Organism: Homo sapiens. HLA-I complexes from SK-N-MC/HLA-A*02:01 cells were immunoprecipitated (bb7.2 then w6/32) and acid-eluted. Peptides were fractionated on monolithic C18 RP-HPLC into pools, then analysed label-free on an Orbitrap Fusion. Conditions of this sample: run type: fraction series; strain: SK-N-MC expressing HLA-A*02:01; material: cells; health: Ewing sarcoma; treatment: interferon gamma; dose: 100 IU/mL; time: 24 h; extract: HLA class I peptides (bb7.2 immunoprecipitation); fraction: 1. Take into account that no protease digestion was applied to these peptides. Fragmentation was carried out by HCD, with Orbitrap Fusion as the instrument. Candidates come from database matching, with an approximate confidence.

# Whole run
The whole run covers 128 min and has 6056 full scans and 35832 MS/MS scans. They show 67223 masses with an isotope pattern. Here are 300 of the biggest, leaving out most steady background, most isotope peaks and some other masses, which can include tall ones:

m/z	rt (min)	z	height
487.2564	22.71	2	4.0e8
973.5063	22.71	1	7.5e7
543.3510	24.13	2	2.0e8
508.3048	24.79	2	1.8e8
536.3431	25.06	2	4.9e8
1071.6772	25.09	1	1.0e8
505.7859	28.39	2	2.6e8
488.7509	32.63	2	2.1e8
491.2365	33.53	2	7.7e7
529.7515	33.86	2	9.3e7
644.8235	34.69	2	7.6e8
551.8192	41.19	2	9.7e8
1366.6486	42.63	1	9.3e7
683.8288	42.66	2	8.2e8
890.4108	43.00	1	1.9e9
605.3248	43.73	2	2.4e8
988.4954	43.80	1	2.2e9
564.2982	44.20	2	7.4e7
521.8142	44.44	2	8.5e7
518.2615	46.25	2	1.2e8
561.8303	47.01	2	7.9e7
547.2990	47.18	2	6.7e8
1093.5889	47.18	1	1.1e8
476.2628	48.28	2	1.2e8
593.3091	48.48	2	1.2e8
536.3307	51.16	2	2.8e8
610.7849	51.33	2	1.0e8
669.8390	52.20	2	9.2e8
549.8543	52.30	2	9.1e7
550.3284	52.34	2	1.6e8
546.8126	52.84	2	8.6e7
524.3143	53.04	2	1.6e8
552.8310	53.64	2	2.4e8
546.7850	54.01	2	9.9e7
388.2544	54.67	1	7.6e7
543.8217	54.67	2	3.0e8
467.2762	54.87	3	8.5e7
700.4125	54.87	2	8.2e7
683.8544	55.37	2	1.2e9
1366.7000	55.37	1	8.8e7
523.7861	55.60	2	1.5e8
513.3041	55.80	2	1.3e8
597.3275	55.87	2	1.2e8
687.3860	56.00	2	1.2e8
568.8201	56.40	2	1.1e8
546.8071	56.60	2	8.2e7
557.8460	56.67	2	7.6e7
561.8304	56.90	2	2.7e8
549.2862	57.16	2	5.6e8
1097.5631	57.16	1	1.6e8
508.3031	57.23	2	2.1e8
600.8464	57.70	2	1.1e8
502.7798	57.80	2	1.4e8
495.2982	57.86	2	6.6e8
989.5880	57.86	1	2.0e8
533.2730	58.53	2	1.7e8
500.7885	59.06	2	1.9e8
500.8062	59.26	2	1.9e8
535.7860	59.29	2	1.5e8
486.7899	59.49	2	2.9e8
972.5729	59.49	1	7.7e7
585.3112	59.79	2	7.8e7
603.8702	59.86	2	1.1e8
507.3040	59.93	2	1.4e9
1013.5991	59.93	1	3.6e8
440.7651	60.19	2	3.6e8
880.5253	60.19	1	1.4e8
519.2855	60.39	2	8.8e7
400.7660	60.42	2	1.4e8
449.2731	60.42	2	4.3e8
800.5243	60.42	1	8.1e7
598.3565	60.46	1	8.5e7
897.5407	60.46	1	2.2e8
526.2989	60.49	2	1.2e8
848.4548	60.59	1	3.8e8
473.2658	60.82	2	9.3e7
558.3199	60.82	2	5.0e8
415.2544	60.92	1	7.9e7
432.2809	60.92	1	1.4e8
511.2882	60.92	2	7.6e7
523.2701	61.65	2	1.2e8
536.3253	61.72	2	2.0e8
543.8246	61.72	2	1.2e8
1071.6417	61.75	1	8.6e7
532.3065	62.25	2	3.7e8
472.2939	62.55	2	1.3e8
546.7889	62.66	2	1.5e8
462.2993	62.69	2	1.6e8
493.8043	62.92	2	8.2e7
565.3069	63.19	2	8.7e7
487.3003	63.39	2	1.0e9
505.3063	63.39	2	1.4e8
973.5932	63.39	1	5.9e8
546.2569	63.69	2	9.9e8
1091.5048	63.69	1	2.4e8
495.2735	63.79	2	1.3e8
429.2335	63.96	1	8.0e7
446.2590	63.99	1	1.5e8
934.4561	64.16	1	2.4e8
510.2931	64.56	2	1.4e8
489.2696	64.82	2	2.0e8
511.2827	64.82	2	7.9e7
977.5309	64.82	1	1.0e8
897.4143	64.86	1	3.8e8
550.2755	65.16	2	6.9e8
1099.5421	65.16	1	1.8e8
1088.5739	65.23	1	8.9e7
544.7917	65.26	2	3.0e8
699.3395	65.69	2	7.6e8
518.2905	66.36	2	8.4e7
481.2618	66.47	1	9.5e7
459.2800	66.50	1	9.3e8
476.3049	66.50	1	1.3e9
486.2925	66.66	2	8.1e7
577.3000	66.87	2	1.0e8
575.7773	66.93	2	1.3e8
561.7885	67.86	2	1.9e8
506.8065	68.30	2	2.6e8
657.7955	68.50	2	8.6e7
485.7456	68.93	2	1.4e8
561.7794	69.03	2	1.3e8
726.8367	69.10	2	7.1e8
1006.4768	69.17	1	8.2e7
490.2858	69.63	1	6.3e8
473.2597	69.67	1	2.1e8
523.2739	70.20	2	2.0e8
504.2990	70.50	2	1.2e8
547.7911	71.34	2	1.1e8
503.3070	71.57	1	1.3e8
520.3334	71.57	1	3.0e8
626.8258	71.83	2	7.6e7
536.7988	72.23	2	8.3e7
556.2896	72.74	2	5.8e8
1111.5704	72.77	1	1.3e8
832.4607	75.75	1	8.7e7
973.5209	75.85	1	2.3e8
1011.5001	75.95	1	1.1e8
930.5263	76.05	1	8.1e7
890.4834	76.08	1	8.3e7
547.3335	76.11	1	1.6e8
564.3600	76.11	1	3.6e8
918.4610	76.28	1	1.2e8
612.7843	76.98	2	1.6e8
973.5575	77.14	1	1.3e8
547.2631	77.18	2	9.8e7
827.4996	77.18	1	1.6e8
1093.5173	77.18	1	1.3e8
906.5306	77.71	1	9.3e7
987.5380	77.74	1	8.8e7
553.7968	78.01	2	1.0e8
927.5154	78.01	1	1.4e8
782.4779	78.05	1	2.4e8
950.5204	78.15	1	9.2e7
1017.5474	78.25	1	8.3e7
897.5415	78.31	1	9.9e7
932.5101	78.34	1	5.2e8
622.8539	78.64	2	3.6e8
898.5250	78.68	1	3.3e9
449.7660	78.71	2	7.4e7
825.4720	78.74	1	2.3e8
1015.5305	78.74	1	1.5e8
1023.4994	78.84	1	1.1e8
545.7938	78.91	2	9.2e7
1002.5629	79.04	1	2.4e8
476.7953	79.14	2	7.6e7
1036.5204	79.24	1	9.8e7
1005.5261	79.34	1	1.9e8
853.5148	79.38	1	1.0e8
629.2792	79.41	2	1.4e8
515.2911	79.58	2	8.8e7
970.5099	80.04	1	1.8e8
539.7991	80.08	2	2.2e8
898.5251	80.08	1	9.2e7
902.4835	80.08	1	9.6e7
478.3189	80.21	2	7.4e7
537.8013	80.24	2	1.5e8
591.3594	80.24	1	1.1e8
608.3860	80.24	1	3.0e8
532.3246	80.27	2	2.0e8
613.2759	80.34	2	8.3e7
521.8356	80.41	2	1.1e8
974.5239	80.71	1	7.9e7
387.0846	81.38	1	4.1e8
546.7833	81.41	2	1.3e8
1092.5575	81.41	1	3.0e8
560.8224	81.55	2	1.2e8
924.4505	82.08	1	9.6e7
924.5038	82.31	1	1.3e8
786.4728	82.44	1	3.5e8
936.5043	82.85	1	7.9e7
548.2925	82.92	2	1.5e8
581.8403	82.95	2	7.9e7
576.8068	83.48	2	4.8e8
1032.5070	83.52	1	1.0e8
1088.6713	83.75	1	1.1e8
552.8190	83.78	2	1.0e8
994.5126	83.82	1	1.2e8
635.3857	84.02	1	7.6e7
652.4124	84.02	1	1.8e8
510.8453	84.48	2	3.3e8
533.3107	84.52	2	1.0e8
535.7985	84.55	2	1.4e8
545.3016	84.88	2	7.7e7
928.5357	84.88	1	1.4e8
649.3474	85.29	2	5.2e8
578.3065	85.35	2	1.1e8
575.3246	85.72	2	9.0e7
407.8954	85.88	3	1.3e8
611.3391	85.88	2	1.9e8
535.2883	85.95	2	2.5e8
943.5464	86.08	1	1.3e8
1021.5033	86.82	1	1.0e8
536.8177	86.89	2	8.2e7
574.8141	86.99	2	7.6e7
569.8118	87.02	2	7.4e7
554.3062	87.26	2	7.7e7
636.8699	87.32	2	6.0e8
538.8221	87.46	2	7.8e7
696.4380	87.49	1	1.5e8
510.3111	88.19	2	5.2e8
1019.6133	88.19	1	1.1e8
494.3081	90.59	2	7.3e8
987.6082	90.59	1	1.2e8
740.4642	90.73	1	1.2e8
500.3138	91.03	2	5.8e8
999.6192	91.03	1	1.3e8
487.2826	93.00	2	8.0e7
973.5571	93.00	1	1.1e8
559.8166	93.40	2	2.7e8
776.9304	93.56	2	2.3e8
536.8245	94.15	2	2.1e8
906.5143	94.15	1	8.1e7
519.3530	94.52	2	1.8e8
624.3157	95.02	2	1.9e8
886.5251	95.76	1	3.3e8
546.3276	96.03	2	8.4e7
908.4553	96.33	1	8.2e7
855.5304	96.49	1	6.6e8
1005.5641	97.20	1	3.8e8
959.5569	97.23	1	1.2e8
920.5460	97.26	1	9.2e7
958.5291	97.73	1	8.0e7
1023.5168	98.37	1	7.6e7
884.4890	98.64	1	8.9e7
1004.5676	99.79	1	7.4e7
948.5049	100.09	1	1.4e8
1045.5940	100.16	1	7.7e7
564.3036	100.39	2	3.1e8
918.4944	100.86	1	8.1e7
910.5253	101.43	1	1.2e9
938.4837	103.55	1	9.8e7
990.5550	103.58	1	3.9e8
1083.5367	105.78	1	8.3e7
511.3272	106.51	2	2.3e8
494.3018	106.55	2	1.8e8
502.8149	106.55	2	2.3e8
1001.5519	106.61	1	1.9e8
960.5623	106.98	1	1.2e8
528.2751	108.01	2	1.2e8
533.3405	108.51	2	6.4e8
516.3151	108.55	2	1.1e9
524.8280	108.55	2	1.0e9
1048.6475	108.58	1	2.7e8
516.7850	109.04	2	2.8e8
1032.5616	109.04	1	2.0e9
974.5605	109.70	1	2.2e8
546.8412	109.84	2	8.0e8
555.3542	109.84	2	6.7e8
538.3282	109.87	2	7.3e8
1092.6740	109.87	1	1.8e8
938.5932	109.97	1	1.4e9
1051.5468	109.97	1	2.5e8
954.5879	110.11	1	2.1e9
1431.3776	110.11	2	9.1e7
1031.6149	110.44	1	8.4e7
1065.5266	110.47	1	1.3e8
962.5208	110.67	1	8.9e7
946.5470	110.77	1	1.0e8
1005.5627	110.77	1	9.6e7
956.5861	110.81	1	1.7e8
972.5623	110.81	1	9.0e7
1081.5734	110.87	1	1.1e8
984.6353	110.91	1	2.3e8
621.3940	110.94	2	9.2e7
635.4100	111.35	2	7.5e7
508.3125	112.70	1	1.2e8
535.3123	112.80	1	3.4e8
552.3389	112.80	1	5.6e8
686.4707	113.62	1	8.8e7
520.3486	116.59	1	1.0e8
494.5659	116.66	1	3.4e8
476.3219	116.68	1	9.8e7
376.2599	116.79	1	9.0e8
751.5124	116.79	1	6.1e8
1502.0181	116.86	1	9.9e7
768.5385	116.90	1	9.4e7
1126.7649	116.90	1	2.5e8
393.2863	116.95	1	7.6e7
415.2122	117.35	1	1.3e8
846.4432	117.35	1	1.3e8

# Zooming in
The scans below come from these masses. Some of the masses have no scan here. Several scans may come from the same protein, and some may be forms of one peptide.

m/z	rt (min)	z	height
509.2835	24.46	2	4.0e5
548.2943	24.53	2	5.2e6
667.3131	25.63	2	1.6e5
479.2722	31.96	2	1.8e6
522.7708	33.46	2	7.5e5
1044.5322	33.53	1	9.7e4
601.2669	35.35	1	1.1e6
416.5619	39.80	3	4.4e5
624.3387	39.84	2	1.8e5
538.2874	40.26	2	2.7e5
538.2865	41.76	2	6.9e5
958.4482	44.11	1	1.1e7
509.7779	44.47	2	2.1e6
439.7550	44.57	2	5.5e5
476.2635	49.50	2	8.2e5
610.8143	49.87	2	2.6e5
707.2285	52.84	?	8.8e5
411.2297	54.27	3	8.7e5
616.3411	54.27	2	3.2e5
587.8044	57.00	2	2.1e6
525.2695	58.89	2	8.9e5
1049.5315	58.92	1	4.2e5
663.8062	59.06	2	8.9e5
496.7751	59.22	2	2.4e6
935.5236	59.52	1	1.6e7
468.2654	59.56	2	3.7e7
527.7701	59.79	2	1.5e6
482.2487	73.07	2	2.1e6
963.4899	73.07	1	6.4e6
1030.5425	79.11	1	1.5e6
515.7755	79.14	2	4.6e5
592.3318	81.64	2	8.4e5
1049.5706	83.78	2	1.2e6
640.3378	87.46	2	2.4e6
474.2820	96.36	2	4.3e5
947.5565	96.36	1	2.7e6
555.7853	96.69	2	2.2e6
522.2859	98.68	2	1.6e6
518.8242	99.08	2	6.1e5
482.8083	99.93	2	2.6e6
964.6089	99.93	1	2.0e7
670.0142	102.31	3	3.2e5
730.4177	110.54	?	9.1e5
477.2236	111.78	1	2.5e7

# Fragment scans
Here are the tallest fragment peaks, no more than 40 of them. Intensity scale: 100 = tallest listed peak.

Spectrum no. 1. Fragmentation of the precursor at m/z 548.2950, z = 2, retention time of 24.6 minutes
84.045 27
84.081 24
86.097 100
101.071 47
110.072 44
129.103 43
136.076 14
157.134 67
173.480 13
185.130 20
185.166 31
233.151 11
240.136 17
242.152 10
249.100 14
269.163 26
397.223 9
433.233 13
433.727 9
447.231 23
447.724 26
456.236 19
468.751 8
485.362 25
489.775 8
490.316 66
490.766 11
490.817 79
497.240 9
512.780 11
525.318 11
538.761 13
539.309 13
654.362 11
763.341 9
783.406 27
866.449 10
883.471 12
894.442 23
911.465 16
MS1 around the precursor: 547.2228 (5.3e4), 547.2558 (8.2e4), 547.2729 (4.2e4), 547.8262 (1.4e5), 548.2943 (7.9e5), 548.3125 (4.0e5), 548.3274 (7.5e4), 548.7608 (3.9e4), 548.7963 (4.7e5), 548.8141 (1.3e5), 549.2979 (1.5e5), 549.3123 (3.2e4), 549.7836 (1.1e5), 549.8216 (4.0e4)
Ions assigned:
immonium E-18	84.045
immonium K-17	84.081
immonium L/I	86.097
immonium Q	101.071
immonium H	110.072
a2	157.134
b2	185.130
internal LQ	242.152
y2	269.163
y3	397.223
y7-18^2	447.231
y7-17^2	447.724
y7^2	456.236
y8^2	512.780
y4	525.318
y5	654.362
y6	783.406
y7-17	894.442
y7	911.465
Assignment: ALQEEKQHL
How sure: 65%
Could also be: ALQEEKHQL (confidence 35%)
The fragments do not clearly separate these candidates.

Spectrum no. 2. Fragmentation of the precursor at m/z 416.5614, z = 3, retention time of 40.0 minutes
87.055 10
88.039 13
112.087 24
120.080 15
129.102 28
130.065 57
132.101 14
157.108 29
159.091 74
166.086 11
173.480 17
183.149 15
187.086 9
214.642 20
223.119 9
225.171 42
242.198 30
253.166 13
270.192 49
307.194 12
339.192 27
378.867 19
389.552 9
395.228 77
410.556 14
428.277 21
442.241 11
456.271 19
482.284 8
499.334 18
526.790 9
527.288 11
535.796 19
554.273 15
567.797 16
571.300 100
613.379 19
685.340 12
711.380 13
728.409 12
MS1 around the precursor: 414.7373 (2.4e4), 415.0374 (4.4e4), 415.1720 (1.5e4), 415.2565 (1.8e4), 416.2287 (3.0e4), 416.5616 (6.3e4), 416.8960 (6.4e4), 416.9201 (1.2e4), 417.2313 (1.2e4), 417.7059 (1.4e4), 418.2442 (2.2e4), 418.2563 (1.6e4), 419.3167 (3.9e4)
Ions assigned:
immonium N	87.055
immonium D	88.039
immonium R-17	112.087
y1	132.101
immonium W	159.091
a2	242.198
b2-17	253.166
b2	270.192
y5-64^2	307.194
y5^2	339.192
prec-64^3	395.228
prec-18^3	410.556
a3	428.277
b3	456.271
y4-64	499.334
b4-17	554.273
b4	571.300
y5-64	613.379
b5	685.340
y6-64	728.409
Assignment: RLWDNM[+15.9949]RKL
How sure: 99%

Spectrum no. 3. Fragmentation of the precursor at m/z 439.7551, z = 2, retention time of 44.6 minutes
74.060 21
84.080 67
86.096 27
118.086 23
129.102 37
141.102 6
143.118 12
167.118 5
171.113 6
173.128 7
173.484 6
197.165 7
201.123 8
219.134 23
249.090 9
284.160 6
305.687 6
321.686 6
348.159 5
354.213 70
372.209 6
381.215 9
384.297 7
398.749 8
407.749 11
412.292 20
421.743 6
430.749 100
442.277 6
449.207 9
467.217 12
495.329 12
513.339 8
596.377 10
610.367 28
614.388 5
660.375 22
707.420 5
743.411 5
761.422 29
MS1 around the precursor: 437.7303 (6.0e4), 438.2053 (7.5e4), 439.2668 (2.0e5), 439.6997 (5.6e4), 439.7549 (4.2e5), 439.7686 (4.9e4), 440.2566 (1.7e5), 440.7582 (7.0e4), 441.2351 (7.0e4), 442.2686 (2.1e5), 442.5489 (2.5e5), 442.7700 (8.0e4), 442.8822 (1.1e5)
Ions assigned:
immonium T	74.060
immonium K-17	84.080
immonium L/I	86.096
y1	118.086
internal LG-28	143.118
internal LG	171.113
y2-18	201.123
y2	219.134
internal TM[+15.9949]	249.090
b6-18^2	321.686
y3-18	348.159
b7-18^2	372.209
b7^2	381.215
a4	384.297
b4	412.292
prec-18^2	430.749
y4-18	449.207
y4	467.217
b5-18	495.329
b5	513.339
b6-64	596.377
b6	660.375
b7-18	743.411
b7	761.422
Assignment: KLGITM[+15.9949]TV
How sure: 99%

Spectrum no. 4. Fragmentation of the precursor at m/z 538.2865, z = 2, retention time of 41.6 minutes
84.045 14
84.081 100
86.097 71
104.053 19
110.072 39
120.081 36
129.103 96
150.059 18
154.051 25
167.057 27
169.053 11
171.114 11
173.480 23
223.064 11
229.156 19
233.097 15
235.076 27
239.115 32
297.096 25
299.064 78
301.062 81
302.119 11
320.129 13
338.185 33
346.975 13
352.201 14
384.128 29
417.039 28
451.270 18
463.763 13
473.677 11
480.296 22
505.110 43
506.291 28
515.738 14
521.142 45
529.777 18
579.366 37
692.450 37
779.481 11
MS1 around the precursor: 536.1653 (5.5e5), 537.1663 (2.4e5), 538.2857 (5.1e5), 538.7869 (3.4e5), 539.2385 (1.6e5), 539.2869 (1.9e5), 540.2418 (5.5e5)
Ions assigned:
immonium K-17	84.081
immonium L/I	86.097
immonium M	104.053
immonium H	110.072
y1	150.059
y2-64	233.097
y2	297.096
y3-64	320.129
internal THV	338.185
internal LTH	352.201
y3	384.128
internal LTHV	451.270
b8^2	463.763
b4	480.296
prec-64^2	506.291
prec-17^2	529.777
b5	579.366
b6	692.450
b7	779.481
Assignment: KLTHVISM[+15.9949]M
How sure: 98%

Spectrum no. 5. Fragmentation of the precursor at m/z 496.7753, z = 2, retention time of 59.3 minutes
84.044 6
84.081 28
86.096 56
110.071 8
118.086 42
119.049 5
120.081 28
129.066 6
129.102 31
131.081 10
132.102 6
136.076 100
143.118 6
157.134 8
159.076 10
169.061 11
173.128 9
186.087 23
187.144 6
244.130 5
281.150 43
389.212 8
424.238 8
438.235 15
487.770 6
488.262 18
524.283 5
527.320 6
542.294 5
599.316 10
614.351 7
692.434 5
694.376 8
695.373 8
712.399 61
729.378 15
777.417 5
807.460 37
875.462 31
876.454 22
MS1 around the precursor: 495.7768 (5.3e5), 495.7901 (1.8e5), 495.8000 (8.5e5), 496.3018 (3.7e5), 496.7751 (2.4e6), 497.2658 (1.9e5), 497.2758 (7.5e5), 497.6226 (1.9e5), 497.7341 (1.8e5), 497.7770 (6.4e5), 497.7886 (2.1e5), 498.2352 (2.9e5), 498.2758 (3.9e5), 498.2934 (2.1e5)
Ions assigned:
immonium Q-17	84.044
immonium K-17	84.081
immonium L/I	86.096
y1	118.086
immonium Y	136.076
b2-17	169.061
b2	186.087
internal DK	244.130
y2	281.150
b8^2	438.235
prec-18^2	487.770
prec-17^2	488.262
b5-18	524.283
b5	542.294
b6	599.316
y6	692.434
b7-17	695.373
b7	712.399
y7	807.460
b8	875.462
Assignment: GQDKLGIYV
How sure: 99%

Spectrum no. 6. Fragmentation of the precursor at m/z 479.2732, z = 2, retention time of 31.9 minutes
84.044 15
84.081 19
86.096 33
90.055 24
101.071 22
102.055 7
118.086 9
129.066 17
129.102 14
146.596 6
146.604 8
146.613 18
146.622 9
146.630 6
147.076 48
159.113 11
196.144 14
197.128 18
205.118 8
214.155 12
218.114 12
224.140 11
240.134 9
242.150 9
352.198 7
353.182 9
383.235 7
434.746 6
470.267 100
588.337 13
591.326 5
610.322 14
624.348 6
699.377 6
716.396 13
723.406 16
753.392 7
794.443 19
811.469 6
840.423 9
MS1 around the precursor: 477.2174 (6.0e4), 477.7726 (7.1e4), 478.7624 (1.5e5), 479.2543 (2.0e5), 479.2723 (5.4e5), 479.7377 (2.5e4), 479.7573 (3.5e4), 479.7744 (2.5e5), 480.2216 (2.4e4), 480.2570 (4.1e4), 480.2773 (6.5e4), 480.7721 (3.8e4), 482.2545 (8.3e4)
Ions assigned:
immonium E-18	84.044
immonium K-17	84.081
immonium L/I	86.096
y1	90.055
a1	101.071
immonium E	102.055
y2-18	129.066
y2	147.076
a2	214.155
y3	218.114
b2-18	224.140
b2	242.150
b3-18	352.198
b3-17	353.182
b8^2	434.746
prec-18^2	470.267
y6	588.337
b5-17	610.322
y7-17	699.377
y7	716.396
b6-17	723.406
b7-17	794.443
b7	811.469
Assignment: QLQKELAGA
How sure: 70%
Could also be: QLQEKLAGA (confidence 25%)
The fragments do not clearly separate these candidates.

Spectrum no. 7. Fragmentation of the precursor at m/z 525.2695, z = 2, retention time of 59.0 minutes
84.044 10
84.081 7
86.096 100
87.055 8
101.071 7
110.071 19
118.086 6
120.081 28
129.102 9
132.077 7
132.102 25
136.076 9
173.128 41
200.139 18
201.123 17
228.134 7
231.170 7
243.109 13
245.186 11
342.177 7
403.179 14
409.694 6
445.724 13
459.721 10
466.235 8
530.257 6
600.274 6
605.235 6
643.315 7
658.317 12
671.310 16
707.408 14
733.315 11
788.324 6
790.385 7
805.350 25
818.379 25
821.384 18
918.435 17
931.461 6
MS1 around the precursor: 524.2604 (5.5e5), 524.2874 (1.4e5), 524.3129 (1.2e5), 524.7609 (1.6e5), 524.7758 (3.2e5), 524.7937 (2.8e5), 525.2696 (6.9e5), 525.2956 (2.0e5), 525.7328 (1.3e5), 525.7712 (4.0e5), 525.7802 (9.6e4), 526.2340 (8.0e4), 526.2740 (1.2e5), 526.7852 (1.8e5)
Ions assigned:
immonium Q-17	84.044
immonium L/I	86.096
immonium N	87.055
immonium Q	101.071
y1	132.102
a2	173.128
b2	201.123
internal NQ	243.109
y2	245.186
b5	530.257
b6	658.317
b7-17	788.324
b7	805.350
b8	918.435
Assignment: SLSNQQM[+15.9949]IL
How sure: 99%

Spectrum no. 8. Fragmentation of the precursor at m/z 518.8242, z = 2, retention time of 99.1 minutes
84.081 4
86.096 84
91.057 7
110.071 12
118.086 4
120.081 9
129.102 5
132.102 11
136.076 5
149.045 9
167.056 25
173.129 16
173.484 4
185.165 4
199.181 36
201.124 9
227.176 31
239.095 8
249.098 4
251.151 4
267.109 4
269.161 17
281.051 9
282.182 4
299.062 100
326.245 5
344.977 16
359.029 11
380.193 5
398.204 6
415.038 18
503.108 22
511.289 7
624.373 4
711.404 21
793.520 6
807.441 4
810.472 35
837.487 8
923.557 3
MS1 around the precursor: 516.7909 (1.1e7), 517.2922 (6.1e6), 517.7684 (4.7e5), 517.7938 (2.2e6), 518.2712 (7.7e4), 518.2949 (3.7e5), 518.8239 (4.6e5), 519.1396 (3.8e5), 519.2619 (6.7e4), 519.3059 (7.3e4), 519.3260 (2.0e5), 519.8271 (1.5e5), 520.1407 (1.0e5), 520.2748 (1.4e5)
Ions assigned:
immonium L/I	86.096
immonium H	110.071
y1	132.102
internal SL-28	173.129
a2	199.181
internal SL	201.124
b2	227.176
internal EH-18	249.098
y2-18	251.151
internal EH	267.109
y2	269.161
b3	326.245
y3-18	380.193
y3	398.204
y4	511.289
y5	624.373
y6	711.404
y7	810.472
y8	923.557
Assignment: LLVSLLEHL
How sure: 99%

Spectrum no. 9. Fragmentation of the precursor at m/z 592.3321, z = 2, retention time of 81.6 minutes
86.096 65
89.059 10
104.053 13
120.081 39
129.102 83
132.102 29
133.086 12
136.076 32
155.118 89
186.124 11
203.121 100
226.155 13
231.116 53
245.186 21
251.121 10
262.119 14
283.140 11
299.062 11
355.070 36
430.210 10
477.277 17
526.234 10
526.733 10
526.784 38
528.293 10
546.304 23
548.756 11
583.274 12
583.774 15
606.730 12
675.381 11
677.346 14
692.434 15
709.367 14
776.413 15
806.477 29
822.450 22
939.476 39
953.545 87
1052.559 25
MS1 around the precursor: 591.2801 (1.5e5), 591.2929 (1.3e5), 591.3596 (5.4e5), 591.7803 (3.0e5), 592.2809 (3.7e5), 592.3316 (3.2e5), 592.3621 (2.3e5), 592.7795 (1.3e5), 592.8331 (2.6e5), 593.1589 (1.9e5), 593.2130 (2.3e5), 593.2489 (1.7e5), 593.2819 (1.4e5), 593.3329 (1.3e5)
Ions assigned:
immonium L/I	86.096
immonium M	104.053
immonium F	120.081
y1	132.102
immonium Y	136.076
internal GK	186.124
a2	203.121
b2	231.116
y2	245.186
internal FN	262.119
y8^2	477.277
b9^2	526.784
b6	677.346
y6	692.434
b7	776.413
y7	806.477
b8	939.476
y8	953.545
b9	1052.559
Assignment: VMFNGKVYLL
How sure: 99%

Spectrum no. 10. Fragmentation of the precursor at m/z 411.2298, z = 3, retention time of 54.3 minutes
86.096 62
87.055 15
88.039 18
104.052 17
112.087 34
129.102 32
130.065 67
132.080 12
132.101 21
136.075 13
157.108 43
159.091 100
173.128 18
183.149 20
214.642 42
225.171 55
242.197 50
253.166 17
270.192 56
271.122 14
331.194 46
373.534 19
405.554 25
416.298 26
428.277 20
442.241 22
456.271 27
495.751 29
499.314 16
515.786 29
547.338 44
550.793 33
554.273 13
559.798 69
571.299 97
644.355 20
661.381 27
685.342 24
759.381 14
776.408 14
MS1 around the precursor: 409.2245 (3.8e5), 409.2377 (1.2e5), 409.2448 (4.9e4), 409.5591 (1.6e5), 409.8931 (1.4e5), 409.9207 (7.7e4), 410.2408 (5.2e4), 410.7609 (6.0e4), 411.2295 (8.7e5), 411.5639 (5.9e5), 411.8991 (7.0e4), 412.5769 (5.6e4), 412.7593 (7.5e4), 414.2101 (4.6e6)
Compared with scan 2, the neutral mass is about 15.99 Da lighter. Shared peaks include that scan's b2, b3, b4, b5 and y1. Moved by the same mass, divided by the ion's charge: that scan's y5^2 to 331.194.
Ions assigned:
immonium L/I	86.096
immonium N	87.055
immonium D	88.039
immonium M	104.052
immonium R-17	112.087
y1	132.101
immonium W	159.091
a2	242.197
b2-17	253.166
b2	270.192
y5^2	331.194
prec-17^3	405.554
y3	416.298
a3	428.277
b3	456.271
y4	547.338
b8^2	550.793
b4-17	554.273
b4	571.299
y5-17	644.355
y5	661.381
b5	685.342
y6-17	759.381
y6	776.408
Assignment: RLWDNMRKL
How sure: 99%

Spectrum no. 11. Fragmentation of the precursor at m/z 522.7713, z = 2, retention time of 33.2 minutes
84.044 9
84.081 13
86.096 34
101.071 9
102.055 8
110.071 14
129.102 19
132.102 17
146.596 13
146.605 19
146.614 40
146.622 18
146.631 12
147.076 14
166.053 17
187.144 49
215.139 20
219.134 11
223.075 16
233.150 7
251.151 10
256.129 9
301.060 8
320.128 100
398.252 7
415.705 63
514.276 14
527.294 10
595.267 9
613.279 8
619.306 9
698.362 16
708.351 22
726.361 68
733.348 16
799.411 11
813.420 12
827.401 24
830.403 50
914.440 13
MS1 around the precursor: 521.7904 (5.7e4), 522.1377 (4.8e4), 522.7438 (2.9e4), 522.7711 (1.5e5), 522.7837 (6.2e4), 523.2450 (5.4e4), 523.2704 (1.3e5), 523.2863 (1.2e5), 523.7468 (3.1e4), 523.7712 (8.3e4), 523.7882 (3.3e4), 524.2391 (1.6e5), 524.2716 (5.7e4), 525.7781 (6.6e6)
Ions assigned:
immonium E-18	84.044
immonium L/I	86.096
immonium E	102.055
a2	187.144
b2	215.139
y7^2	415.705
y5	619.306
y6	733.348
y7	830.403
Assignment: TLPNDETRV
How sure: 90%
Probable co-eluting peptide: RLQEGNESL/2 at m/z 523.27, with y1 132.102, y2 219.134, b3 398.252, b4 527.294, b6 698.362, b7 827.401, b8 914.440

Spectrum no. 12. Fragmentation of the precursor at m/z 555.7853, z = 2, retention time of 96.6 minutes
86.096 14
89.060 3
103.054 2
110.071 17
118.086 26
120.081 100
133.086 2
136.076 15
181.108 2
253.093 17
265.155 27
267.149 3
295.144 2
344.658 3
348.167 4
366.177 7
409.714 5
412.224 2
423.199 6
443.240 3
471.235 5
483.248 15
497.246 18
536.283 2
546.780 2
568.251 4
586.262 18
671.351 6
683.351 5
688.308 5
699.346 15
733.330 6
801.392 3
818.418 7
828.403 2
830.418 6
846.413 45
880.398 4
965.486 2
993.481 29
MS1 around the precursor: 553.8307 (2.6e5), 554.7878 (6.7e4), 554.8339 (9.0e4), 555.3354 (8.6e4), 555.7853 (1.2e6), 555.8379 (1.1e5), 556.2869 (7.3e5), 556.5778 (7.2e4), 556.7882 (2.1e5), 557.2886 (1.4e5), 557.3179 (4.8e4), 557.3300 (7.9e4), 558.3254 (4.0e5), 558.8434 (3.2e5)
Ions assigned:
immonium L/I	86.096
immonium H	110.071
y1	118.086
immonium F	120.081
immonium Y	136.076
internal HD	253.093
y2	265.155
internal FF-28	267.149
internal FF	295.144
internal IHD	366.177
y3	412.224
internal GIHD	423.199
a4	443.240
b4	471.235
b8^2	497.246
prec-18^2	546.780
b5-18	568.251
b5	586.262
a6	671.351
b6	699.346
a7	818.418
b7-18	828.403
b7	846.413
a8	965.486
b8	993.481
Assignment: YGIHDIFFV
How sure: 90%

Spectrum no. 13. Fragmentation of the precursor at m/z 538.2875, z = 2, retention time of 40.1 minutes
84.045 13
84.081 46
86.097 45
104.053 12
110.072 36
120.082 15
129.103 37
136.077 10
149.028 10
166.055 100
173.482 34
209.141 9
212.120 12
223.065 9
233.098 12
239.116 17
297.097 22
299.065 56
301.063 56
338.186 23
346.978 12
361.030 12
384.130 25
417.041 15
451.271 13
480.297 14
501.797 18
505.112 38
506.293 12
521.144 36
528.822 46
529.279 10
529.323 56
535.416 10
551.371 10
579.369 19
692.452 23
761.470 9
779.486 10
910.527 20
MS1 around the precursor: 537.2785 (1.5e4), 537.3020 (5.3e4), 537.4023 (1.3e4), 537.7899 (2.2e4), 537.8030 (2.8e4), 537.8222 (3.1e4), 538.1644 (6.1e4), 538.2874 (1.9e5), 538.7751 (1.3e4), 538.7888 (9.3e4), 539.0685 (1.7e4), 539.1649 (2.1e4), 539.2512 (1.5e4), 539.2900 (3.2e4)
The same precursor as scan 4. A modification may sit on another residue here, which would move the fragments between the two sites. The peaks in common include scan 4's b4, b5, b6, b7, y2 and y3.
Ions assigned:
immonium K-17	84.081
immonium L/I	86.097
immonium M	104.053
immonium H	110.072
y1	166.055
y2-64	233.098
y2	297.097
internal THV	338.186
y3	384.130
internal LTHV	451.271
b4	480.297
prec-64^2	506.293
a5	551.371
b5	579.369
b6	692.452
b7-18	761.470
b7	779.486
b8	910.527
Assignment: KLTHVISMM[+15.9949]
How sure: 99%

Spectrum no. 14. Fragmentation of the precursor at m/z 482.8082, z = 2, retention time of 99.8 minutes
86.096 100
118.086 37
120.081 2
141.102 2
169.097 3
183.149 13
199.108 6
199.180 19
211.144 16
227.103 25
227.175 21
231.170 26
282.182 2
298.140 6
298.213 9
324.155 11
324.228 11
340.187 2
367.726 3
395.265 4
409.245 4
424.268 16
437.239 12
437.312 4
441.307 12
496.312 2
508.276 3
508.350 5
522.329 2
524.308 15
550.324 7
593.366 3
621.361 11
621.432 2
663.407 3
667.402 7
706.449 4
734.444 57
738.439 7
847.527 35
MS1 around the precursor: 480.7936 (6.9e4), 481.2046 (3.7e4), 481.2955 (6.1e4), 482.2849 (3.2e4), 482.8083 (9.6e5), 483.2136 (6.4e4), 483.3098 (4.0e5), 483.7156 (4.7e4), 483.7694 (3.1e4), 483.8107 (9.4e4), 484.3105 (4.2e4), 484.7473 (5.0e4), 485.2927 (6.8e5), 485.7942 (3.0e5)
Ions assigned:
immonium L/I	86.096
y1	118.086
internal AP-28	141.102
internal AP	169.097
internal PL-28	183.149
internal PE-28	199.108
a2	199.180
internal PL	211.144
internal PE	227.103
b2	227.175
y2	231.170
internal LAP	282.182
internal APE	298.140
b3	298.213
internal PEP	324.155
internal PLL	324.228
internal EPL	340.187
b4	395.265
internal PEPL	437.239
y4	441.307
a5	496.312
b5	524.308
internal PEPLL	550.324
a6	593.366
b6	621.361
y6	667.402
a7	706.449
b7	734.444
y7	738.439
b8	847.527
Assignment: LLAPEPLLV
How sure: 99%

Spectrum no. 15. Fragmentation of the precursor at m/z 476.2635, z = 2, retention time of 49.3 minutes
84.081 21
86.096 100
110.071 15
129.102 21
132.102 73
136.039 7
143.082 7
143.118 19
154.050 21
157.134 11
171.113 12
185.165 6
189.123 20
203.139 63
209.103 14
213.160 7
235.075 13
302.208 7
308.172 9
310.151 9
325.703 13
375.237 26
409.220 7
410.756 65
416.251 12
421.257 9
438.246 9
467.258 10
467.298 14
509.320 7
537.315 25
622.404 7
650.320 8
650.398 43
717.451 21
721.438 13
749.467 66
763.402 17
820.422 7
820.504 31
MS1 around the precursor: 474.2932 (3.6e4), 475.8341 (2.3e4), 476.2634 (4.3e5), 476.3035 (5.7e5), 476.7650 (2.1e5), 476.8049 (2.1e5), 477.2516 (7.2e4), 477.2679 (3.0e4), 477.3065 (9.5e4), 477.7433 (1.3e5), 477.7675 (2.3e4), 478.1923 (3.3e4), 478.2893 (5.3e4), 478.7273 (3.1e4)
Ions assigned:
immonium K-17	84.081
immonium L/I	86.096
y1	132.102
y2-18	171.113
y2	189.123
b2	235.075
y3	302.208
internal SSKI	416.251
prec-18^2	467.258
b6	650.320
y7	717.451
b7	763.402
b8	820.422
Assignment: SM[+15.9949]SSKIIGI
How sure: 99%
Probable co-eluting peptide: KTHAVLVAL/2 at m/z 476.30, with y2 203.139, b4 438.246, b5 537.315, b6 650.398, b7 749.467, b8 820.504

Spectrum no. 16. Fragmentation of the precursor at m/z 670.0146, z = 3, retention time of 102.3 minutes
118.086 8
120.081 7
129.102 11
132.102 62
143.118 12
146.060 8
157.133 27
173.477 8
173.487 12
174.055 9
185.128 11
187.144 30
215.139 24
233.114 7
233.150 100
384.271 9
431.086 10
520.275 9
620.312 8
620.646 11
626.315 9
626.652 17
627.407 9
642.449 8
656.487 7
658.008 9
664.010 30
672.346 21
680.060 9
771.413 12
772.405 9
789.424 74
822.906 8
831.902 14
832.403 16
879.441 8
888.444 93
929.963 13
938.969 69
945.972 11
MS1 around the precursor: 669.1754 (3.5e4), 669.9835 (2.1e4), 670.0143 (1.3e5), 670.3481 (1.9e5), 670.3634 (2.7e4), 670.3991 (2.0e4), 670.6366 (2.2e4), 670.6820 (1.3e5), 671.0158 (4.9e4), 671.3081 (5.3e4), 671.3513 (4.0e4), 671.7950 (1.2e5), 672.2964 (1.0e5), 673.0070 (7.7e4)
Ions assigned: none made
Assignment: no peptide assigned

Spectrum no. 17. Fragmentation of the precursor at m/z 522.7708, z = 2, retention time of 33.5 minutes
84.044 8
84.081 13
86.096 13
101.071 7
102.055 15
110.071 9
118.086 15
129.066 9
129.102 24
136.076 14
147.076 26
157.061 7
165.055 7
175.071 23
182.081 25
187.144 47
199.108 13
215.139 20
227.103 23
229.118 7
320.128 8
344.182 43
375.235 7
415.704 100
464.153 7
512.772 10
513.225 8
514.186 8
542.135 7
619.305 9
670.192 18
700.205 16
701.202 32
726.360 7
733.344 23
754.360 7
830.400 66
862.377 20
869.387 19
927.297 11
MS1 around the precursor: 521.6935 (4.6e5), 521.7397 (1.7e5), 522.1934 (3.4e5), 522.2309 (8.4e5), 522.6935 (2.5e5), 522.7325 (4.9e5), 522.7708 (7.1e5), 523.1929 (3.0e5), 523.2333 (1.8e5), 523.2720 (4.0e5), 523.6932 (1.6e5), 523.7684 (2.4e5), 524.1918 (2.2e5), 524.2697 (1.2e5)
The same precursor as scan 11 and at about the same time. The peaks in common include that scan's b2, y5, y6, y7 and y7^2.
Ions assigned:
immonium E-18	84.044
immonium L/I	86.096
immonium E	102.055
y1	118.086
a2	187.144
b2	215.139
y3	375.235
y7^2	415.704
y5	619.305
y6	733.344
y7	830.400
Assignment: TLPNDETRV
How sure: 99%

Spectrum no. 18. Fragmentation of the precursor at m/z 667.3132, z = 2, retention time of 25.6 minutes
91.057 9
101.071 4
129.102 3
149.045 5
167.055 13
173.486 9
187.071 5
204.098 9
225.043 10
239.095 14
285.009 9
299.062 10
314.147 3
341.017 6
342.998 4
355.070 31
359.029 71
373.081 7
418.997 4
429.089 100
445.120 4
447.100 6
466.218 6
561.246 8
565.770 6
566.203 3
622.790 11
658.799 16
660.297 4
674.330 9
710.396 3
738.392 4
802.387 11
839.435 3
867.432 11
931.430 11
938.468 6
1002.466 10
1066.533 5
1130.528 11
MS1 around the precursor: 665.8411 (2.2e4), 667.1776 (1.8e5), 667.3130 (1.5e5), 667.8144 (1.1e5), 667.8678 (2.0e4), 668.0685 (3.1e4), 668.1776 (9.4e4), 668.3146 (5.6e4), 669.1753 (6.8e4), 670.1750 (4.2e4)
Ions assigned:
immonium Q	101.071
y2-17	187.071
y2	204.098
y3-18	314.147
b7^2	466.218
b4	561.246
b9^2	565.770
b10^2	622.790
prec-17^2	658.799
y6	660.297
b5	674.330
b6-64	738.392
b6	802.387
b7-64	867.432
b7	931.430
b8-64	938.468
b8	1002.466
b9-64	1066.533
b9	1130.528
Assignment: RM[+15.9949]QELQEAQNA
How sure: 99%

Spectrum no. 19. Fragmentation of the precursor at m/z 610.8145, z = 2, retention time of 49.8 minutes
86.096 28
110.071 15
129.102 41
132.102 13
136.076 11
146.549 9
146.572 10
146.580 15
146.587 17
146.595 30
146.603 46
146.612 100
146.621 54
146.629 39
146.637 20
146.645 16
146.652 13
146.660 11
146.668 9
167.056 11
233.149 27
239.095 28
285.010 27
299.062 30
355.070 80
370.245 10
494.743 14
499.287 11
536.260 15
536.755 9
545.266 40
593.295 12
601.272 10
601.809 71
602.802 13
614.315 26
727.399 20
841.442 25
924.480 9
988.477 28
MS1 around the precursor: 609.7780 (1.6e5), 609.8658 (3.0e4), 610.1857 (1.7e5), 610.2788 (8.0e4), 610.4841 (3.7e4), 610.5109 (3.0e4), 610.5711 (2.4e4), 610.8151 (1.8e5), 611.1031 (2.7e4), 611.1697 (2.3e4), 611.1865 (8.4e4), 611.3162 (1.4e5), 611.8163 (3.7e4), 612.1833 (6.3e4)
Ions assigned:
immonium L/I	86.096
y1	132.102
y2	233.149
b3	370.245
b8^2	494.743
b4	499.287
b9-18^2	536.260
b9-17^2	536.755
b9^2	545.266
prec-18^2	601.809
b5	614.315
b6	727.399
b7	841.442
b8-64	924.480
b8	988.477
Assignment: KQIEDLNM[+15.9949]TL
How sure: 99%

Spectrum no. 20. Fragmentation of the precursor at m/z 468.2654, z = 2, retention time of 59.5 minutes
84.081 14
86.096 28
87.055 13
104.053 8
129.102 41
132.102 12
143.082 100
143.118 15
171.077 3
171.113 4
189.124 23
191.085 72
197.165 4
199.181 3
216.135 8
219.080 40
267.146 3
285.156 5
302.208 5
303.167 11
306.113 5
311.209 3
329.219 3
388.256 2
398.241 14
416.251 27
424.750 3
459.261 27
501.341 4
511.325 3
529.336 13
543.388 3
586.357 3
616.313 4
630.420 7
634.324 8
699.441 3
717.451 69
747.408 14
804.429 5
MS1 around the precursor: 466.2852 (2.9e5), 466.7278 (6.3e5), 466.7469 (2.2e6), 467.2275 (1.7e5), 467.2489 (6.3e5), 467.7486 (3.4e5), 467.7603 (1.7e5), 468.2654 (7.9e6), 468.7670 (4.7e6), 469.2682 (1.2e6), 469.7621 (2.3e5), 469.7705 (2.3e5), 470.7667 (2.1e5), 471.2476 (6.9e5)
Compared with scan 15, the neutral mass is about 16.00 Da lighter. The peaks in common include that scan's y1, y2, y3 and y7. Shifted by that mass: that scan's b2 to 219.080, b6 to 634.324, b7 to 747.408, b8 to 804.429.
Ions assigned:
immonium K-17	84.081
immonium L/I	86.096
immonium M	104.053
y1	132.102
y2-18	171.113
y2	189.124
a2	191.085
internal SK	216.135
b2	219.080
internal SSK-18	285.156
y3	302.208
internal SSK	303.167
b3	306.113
internal SKI-18	311.209
internal SKI	329.219
internal SSKI	416.251
y8^2	424.750
prec-18^2	459.261
y5	543.388
b6-18	616.313
y6	630.420
b6	634.324
y7-18	699.441
y7	717.451
b7	747.408
b8	804.429
Assignment: SMSSKIIGI
How sure: 99%

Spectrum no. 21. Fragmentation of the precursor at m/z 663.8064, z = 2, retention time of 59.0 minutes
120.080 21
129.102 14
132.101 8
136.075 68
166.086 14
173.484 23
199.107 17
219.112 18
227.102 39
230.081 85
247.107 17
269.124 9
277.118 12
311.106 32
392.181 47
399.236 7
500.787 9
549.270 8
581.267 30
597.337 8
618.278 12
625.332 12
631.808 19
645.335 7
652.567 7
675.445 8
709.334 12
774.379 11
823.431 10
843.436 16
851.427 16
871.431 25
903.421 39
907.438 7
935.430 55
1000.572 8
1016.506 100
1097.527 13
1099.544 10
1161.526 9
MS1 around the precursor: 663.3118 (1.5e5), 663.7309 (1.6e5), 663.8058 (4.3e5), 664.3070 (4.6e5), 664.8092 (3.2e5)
Ions assigned:
immonium F	120.080
immonium Y	136.075
y1	166.086
internal PE-28	199.107
internal PE	227.102
b2-64	247.107
y2-18	277.118
b2	311.106
y3	392.181
internal IER	399.236
b9^2	581.267
y5	618.278
prec-64^2	631.808
b5-64	645.335
b5	709.334
y6	774.379
b7-64	871.431
y7	903.421
a7	907.438
b7	935.430
y8	1016.506
b9-64	1097.527
y9-64	1099.544
b9	1161.526
Assignment: YM[+15.9949]IERPEPEF
How sure: 99%

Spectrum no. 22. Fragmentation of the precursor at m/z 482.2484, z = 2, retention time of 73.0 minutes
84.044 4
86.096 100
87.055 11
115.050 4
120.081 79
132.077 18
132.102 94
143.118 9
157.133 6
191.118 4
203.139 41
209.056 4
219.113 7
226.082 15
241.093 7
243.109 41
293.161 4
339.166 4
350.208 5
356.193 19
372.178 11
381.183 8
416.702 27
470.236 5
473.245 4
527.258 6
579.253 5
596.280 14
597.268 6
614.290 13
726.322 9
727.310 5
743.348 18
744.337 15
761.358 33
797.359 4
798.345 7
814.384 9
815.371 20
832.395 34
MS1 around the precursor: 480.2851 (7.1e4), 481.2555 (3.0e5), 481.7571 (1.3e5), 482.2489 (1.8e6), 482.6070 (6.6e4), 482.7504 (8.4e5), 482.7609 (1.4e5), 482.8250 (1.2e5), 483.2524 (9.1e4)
Ions assigned:
immonium Q-17	84.044
immonium L/I	86.096
a1	87.055
immonium F	120.081
y1	132.102
internal FA-28	191.118
y2	203.139
internal FA	219.113
b2-17	226.082
b2	243.109
b3-17	339.166
y3	350.208
b3	356.193
b4	470.236
prec-18^2	473.245
b5	527.258
b6-18	596.280
b6-17	597.268
b6	614.290
b7-18	743.348
b7-17	744.337
b7	761.358
b8-18	814.384
b8-17	815.371
b8	832.395
Assignment: NQINGSFAL
How sure: 99%

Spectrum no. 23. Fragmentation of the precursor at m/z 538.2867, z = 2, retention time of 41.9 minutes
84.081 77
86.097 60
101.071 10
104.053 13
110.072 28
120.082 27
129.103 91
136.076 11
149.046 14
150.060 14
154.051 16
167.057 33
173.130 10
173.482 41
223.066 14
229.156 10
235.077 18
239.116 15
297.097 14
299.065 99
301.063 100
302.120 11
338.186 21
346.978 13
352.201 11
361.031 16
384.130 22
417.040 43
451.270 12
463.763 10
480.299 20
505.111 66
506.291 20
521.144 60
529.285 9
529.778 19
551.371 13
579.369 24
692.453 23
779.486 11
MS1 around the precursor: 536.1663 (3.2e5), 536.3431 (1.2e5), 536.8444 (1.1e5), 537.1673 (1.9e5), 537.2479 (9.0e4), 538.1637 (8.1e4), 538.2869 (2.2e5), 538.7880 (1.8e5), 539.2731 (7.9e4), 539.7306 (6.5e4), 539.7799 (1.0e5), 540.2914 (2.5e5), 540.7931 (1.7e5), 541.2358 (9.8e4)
The same precursor as scan 4 and at about the same time. Recurring here: that scan's b4, b5, b6, b7, b8^2, y1, y2 and y3.
Ions assigned:
immonium K-17	84.081
immonium L/I	86.097
immonium M	104.053
immonium H	110.072
y1	150.060
y2	297.097
internal THV	338.186
internal LTH	352.201
y3	384.130
internal LTHV	451.270
b8^2	463.763
b4	480.299
prec-64^2	506.291
prec-18^2	529.285
prec-17^2	529.778
a5	551.371
b5	579.369
b6	692.453
b7	779.486
Assignment: KLTHVISM[+15.9949]M
How sure: 95%

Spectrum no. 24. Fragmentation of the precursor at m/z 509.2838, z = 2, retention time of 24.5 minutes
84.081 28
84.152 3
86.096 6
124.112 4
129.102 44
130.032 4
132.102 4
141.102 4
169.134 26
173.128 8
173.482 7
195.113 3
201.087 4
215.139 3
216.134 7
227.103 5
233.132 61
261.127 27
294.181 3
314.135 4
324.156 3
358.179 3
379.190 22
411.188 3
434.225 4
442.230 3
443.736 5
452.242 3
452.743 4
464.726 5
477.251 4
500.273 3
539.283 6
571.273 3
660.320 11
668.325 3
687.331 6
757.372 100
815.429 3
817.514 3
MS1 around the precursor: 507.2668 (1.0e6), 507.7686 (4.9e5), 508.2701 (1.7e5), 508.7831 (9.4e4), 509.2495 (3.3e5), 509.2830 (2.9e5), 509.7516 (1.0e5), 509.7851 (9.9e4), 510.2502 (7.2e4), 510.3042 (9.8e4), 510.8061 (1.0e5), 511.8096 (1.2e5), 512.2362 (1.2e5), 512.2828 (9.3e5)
Ions assigned:
immonium K-17	84.081
immonium L/I	86.096
y1	132.102
b2	216.134
b8^2	443.736
prec-18^2	500.273
b6	687.331
b7	815.429
Assignment: KSENDLKAL
How sure: 65%
Could also be: anything else (confidence 35%)

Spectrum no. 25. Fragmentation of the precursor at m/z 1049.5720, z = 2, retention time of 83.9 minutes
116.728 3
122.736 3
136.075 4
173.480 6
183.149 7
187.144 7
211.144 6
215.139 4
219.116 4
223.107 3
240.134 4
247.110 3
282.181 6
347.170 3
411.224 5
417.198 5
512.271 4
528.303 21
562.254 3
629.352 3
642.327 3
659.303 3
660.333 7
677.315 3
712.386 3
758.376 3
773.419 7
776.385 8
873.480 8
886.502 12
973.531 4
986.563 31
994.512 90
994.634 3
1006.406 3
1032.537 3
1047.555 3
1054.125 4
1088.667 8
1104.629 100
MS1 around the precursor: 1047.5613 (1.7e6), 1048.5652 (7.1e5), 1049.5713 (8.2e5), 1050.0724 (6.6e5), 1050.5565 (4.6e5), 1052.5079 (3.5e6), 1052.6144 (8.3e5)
Ions assigned: none made
Assignment: unassigned

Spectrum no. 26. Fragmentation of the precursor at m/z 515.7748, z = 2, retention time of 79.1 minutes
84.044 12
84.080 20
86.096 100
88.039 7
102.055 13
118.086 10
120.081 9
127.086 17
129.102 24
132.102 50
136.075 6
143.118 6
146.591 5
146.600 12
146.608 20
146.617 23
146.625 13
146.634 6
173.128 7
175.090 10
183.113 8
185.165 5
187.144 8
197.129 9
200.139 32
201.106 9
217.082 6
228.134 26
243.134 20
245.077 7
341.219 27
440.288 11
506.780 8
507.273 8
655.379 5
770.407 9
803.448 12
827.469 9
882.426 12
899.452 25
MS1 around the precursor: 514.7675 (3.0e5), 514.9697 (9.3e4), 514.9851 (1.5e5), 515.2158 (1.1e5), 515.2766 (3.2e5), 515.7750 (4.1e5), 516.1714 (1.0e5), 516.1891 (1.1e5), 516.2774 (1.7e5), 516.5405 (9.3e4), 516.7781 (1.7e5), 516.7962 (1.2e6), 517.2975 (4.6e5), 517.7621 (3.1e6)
Ions assigned:
immonium E-18	84.044
immonium L/I	86.096
immonium D	88.039
immonium E	102.055
y1	132.102
a2	200.139
internal TD	217.082
b2	228.134
y2-18	243.134
internal DE	245.077
b3	341.219
b4	440.288
b6	655.379
b7	770.407
b8-17	882.426
b8	899.452
Assignment: NLIVNTDEL
How sure: 99%

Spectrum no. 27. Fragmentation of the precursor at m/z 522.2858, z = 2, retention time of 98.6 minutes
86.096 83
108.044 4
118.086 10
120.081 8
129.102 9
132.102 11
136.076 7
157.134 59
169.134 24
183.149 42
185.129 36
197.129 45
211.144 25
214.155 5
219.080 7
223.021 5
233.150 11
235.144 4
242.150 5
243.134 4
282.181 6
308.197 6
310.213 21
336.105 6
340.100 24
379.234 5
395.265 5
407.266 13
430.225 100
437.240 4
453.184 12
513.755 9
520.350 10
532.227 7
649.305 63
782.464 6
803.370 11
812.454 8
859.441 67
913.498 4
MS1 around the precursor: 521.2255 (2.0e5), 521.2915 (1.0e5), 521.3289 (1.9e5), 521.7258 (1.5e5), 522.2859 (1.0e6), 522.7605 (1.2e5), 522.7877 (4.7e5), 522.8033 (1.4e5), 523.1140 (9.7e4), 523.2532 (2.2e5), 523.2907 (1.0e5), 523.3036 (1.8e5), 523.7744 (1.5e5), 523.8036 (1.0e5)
Ions assigned: none made
Assignment: no peptide assigned

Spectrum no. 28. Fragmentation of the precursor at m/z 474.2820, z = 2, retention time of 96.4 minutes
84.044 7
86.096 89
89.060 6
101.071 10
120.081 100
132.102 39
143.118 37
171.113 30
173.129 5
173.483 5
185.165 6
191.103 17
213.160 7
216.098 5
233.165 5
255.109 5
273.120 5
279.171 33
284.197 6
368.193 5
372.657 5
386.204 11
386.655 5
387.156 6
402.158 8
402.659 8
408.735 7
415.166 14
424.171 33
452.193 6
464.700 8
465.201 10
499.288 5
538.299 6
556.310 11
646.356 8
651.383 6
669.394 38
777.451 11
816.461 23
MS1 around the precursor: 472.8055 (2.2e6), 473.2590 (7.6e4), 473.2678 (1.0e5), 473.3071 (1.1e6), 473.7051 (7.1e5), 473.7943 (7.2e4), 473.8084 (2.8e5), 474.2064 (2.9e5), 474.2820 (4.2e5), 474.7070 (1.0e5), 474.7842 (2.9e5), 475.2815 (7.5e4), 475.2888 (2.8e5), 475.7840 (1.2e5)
Ions assigned:
immonium Q-17	84.044
immonium L/I	86.096
immonium Q	101.071
immonium F	120.081
y1	132.102
a2	143.118
b2	171.113
internal VL-28	185.165
internal VL	213.160
internal SQ	216.098
internal GSQ-18	255.109
internal GSQ	273.120
y2	279.171
b3	284.197
internal LGSQ	386.204
b6-18	538.299
b6	556.310
y6-18	646.356
b7-18	651.383
b7	669.394
y7	777.451
b8	816.461
Assignment: AVLGSQIFI
How sure: 85%
Could also be: AVEKGALFL (confidence 10%)
The fragments do not clearly separate these candidates.

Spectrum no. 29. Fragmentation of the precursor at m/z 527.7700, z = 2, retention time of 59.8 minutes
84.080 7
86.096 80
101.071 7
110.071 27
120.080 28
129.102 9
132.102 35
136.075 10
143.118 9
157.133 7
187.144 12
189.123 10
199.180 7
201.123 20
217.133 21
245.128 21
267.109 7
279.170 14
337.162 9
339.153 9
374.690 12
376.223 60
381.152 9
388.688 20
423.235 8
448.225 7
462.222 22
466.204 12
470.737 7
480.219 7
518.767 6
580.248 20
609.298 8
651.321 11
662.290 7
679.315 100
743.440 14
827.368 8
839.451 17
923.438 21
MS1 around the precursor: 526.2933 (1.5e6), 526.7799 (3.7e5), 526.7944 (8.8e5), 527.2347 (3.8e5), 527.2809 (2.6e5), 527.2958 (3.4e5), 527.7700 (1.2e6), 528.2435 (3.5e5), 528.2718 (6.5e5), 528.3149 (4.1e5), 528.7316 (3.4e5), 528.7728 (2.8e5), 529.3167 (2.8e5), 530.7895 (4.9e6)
Ions assigned:
immonium L/I	86.096
immonium Q	101.071
immonium H	110.071
immonium F	120.080
y1	132.102
internal PF-28	217.133
internal PF	245.128
internal HE	267.109
y2	279.170
b3	337.162
y3	376.223
internal HEN	381.152
b7^2	388.688
b8^2	462.222
b4	466.204
internal HENV	480.219
prec-18^2	518.767
b5	580.248
a6	651.321
b6-17	662.290
b6	679.315
b8	923.438
Assignment: AQHENVPFI
How sure: 99%

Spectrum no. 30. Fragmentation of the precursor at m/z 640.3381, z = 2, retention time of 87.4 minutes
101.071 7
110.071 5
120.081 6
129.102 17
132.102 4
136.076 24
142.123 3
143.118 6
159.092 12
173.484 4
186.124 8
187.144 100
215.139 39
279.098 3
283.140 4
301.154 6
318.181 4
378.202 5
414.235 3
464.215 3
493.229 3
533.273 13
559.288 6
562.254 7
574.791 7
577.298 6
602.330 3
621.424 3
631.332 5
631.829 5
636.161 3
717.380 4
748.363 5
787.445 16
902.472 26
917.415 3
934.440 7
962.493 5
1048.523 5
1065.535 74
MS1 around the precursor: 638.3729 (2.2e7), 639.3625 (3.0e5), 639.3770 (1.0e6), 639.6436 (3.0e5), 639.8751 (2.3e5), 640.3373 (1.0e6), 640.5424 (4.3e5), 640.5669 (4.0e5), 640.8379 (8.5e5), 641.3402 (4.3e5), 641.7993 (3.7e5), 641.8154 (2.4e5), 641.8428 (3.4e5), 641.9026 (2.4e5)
Ions assigned:
y1	132.102
immonium Y	136.076
immonium W	159.092
internal GK	186.124
a2	187.144
b2	215.139
internal YD	279.098
y2	318.181
b3	378.202
internal DGKL	414.235
internal YDGK	464.215
b4	493.229
y9^2	533.273
b10^2	574.791
y5	602.330
prec-18^2	631.332
prec-17^2	631.829
y7	787.445
y8	902.472
b9	962.493
y9	1065.535
Assignment: TLYDGKLGNWL
How sure: 99%

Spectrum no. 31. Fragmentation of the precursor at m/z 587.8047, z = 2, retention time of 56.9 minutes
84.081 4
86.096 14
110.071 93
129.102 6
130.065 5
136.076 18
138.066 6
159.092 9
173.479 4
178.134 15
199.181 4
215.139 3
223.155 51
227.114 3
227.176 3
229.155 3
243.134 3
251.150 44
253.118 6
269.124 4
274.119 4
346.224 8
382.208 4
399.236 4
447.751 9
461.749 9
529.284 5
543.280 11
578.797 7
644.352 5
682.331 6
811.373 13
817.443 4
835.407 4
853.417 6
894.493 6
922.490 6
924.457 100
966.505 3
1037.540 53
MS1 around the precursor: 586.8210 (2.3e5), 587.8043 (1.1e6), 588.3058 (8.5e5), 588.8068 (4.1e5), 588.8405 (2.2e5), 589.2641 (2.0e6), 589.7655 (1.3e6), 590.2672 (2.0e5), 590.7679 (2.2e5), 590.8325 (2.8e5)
Ions assigned:
immonium L/I	86.096
immonium H	110.071
immonium Y	136.076
immonium W	159.092
internal LL-28	199.181
internal LE-28	215.139
a2	223.155
internal LL	227.176
internal LE	243.134
b2	251.150
y2	253.118
internal SW	274.119
b3-18	346.224
internal LER	399.236
b7^2	461.749
b8^2	543.280
prec-18^2	578.797
y5	682.331
y6	811.373
a7	894.493
b7	922.490
y7	924.457
y8	1037.540
Assignment: HLLERSWYA
How sure: 99%

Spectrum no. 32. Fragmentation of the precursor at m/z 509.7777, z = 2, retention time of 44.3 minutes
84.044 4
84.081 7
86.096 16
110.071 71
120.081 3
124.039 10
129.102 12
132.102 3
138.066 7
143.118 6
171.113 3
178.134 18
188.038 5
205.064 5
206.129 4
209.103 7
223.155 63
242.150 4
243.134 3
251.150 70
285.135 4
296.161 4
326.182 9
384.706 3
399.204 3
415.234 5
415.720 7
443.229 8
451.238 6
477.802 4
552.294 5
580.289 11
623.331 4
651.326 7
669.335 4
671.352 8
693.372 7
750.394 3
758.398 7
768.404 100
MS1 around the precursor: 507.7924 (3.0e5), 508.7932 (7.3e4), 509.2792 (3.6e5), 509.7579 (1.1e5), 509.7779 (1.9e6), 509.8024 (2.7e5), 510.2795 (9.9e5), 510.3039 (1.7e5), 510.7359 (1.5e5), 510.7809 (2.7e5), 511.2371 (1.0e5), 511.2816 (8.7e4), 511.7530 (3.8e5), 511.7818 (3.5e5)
Ions assigned:
immonium L/I	86.096
immonium H	110.071
immonium F	120.081
y2-18	171.113
internal HA	209.103
a2	223.155
b2	251.150
internal FH	285.135
internal PPT	296.161
y3	326.182
y7^2	384.706
b7^2	415.720
internal PPTF	443.229
b8^2	451.238
internal PPTFH	580.289
internal PPTFHA	651.326
y6	671.352
b6	693.372
y7-18	750.394
y7	768.404
Assignment: HLPPTFHAV
How sure: 99%

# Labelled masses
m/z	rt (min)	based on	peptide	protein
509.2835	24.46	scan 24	KSENDLKAL (uncertain)	PSMC6, if the peptide is right
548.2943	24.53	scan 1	ALQEEKQHL (uncertain)	UBR2, if the peptide is right
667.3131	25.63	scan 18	RM[+15.9949]QELQEAQNA	TJP2
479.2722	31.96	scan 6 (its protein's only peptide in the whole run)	QLQKELAGA (uncertain)	BCCIP, if the peptide is right (rests on one peptide)
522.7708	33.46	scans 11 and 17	TLPNDETRV	UBE4B
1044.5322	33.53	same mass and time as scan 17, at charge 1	TLPNDETRV	UBE4B
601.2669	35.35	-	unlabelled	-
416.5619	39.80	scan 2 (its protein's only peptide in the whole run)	RLWDNM[+15.9949]RKL	FBH1 (rests on one peptide)
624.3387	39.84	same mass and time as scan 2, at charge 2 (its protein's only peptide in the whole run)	RLWDNM[+15.9949]RKL	FBH1 (rests on one peptide)
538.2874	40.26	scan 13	KLTHVISMM[+15.9949]	UBR2
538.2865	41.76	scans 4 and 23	KLTHVISM[+15.9949]M	UBR2
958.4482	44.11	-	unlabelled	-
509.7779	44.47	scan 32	HLPPTFHAV	RASA4 (or a close relative)
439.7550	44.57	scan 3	KLGITM[+15.9949]TV	ERAP1
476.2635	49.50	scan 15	SM[+15.9949]SSKIIGI	TCP1
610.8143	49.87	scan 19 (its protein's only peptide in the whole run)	KQIEDLNM[+15.9949]TL	SPECC1L (rests on one peptide)
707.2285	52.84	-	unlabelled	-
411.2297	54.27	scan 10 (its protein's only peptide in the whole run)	RLWDNMRKL	FBH1 (rests on one peptide)
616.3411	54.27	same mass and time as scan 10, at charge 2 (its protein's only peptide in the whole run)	RLWDNMRKL	FBH1 (rests on one peptide)
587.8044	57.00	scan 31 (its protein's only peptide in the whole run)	HLLERSWYA	SYVN1 (rests on one peptide)
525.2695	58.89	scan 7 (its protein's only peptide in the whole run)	SLSNQQM[+15.9949]IL	ZNF195 (rests on one peptide)
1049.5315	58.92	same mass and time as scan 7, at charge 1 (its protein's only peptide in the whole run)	SLSNQQM[+15.9949]IL	ZNF195 (rests on one peptide)
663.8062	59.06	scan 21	YM[+15.9949]IERPEPEF	PDCD10
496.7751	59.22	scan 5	GQDKLGIYV	AFDN
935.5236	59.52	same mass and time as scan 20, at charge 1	SMSSKIIGI	TCP1
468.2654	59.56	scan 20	SMSSKIIGI	TCP1
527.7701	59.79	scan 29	AQHENVPFI	RASA4 (or a close relative)
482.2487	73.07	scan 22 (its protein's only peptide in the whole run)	NQINGSFAL	MTBP (rests on one peptide)
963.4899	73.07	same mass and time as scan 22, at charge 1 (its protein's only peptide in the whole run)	NQINGSFAL	MTBP (rests on one peptide)
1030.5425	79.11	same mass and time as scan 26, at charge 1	NLIVNTDEL	TCP1
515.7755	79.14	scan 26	NLIVNTDEL	TCP1
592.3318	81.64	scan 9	VMFNGKVYLL	LRIF1
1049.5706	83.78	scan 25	unlabelled	-
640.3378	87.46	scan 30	TLYDGKLGNWL	TJP2
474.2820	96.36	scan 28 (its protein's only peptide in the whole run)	AVLGSQIFI	KLHL25 (rests on one peptide)
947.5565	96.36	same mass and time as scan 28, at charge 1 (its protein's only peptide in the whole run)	AVLGSQIFI	KLHL25 (rests on one peptide)
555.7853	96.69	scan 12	YGIHDIFFV	CCP110
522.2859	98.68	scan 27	unlabelled	-
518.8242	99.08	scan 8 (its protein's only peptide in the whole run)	LLVSLLEHL	EIF2AK1 (rests on one peptide)
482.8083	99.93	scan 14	LLAPEPLLV	ERAP1
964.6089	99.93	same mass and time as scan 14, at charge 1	LLAPEPLLV	ERAP1
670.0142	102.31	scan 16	unlabelled	-
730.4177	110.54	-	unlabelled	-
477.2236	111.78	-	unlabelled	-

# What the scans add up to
- Scans 3 and 14: 2 peptides of Endoplasmic reticulum aminopeptidase 1 (ERAP1, Q9NZ08). These scans cover residues 133-141 and 344-351 of its 941 residues.
- Scans 15, 20 and 26: 2 peptides of T-complex protein 1 subunit alpha (TCP1, P17987). These scans cover residues 135-143 and 155-163 of its 556 residues.
- Scans 18 and 30: 2 peptides of Tight junction protein 2 (TJP2, Q9UDY2). These scans cover residues 636-646 and 1096-1106 of its 1190 residues.
- Scans 29 and 32: 2 peptides of Ras GTPase-activating protein 4 (RASA4, O43374). These scans cover residues 60-68 and 456-464 of its 803 residues. Each could also come from a close relative.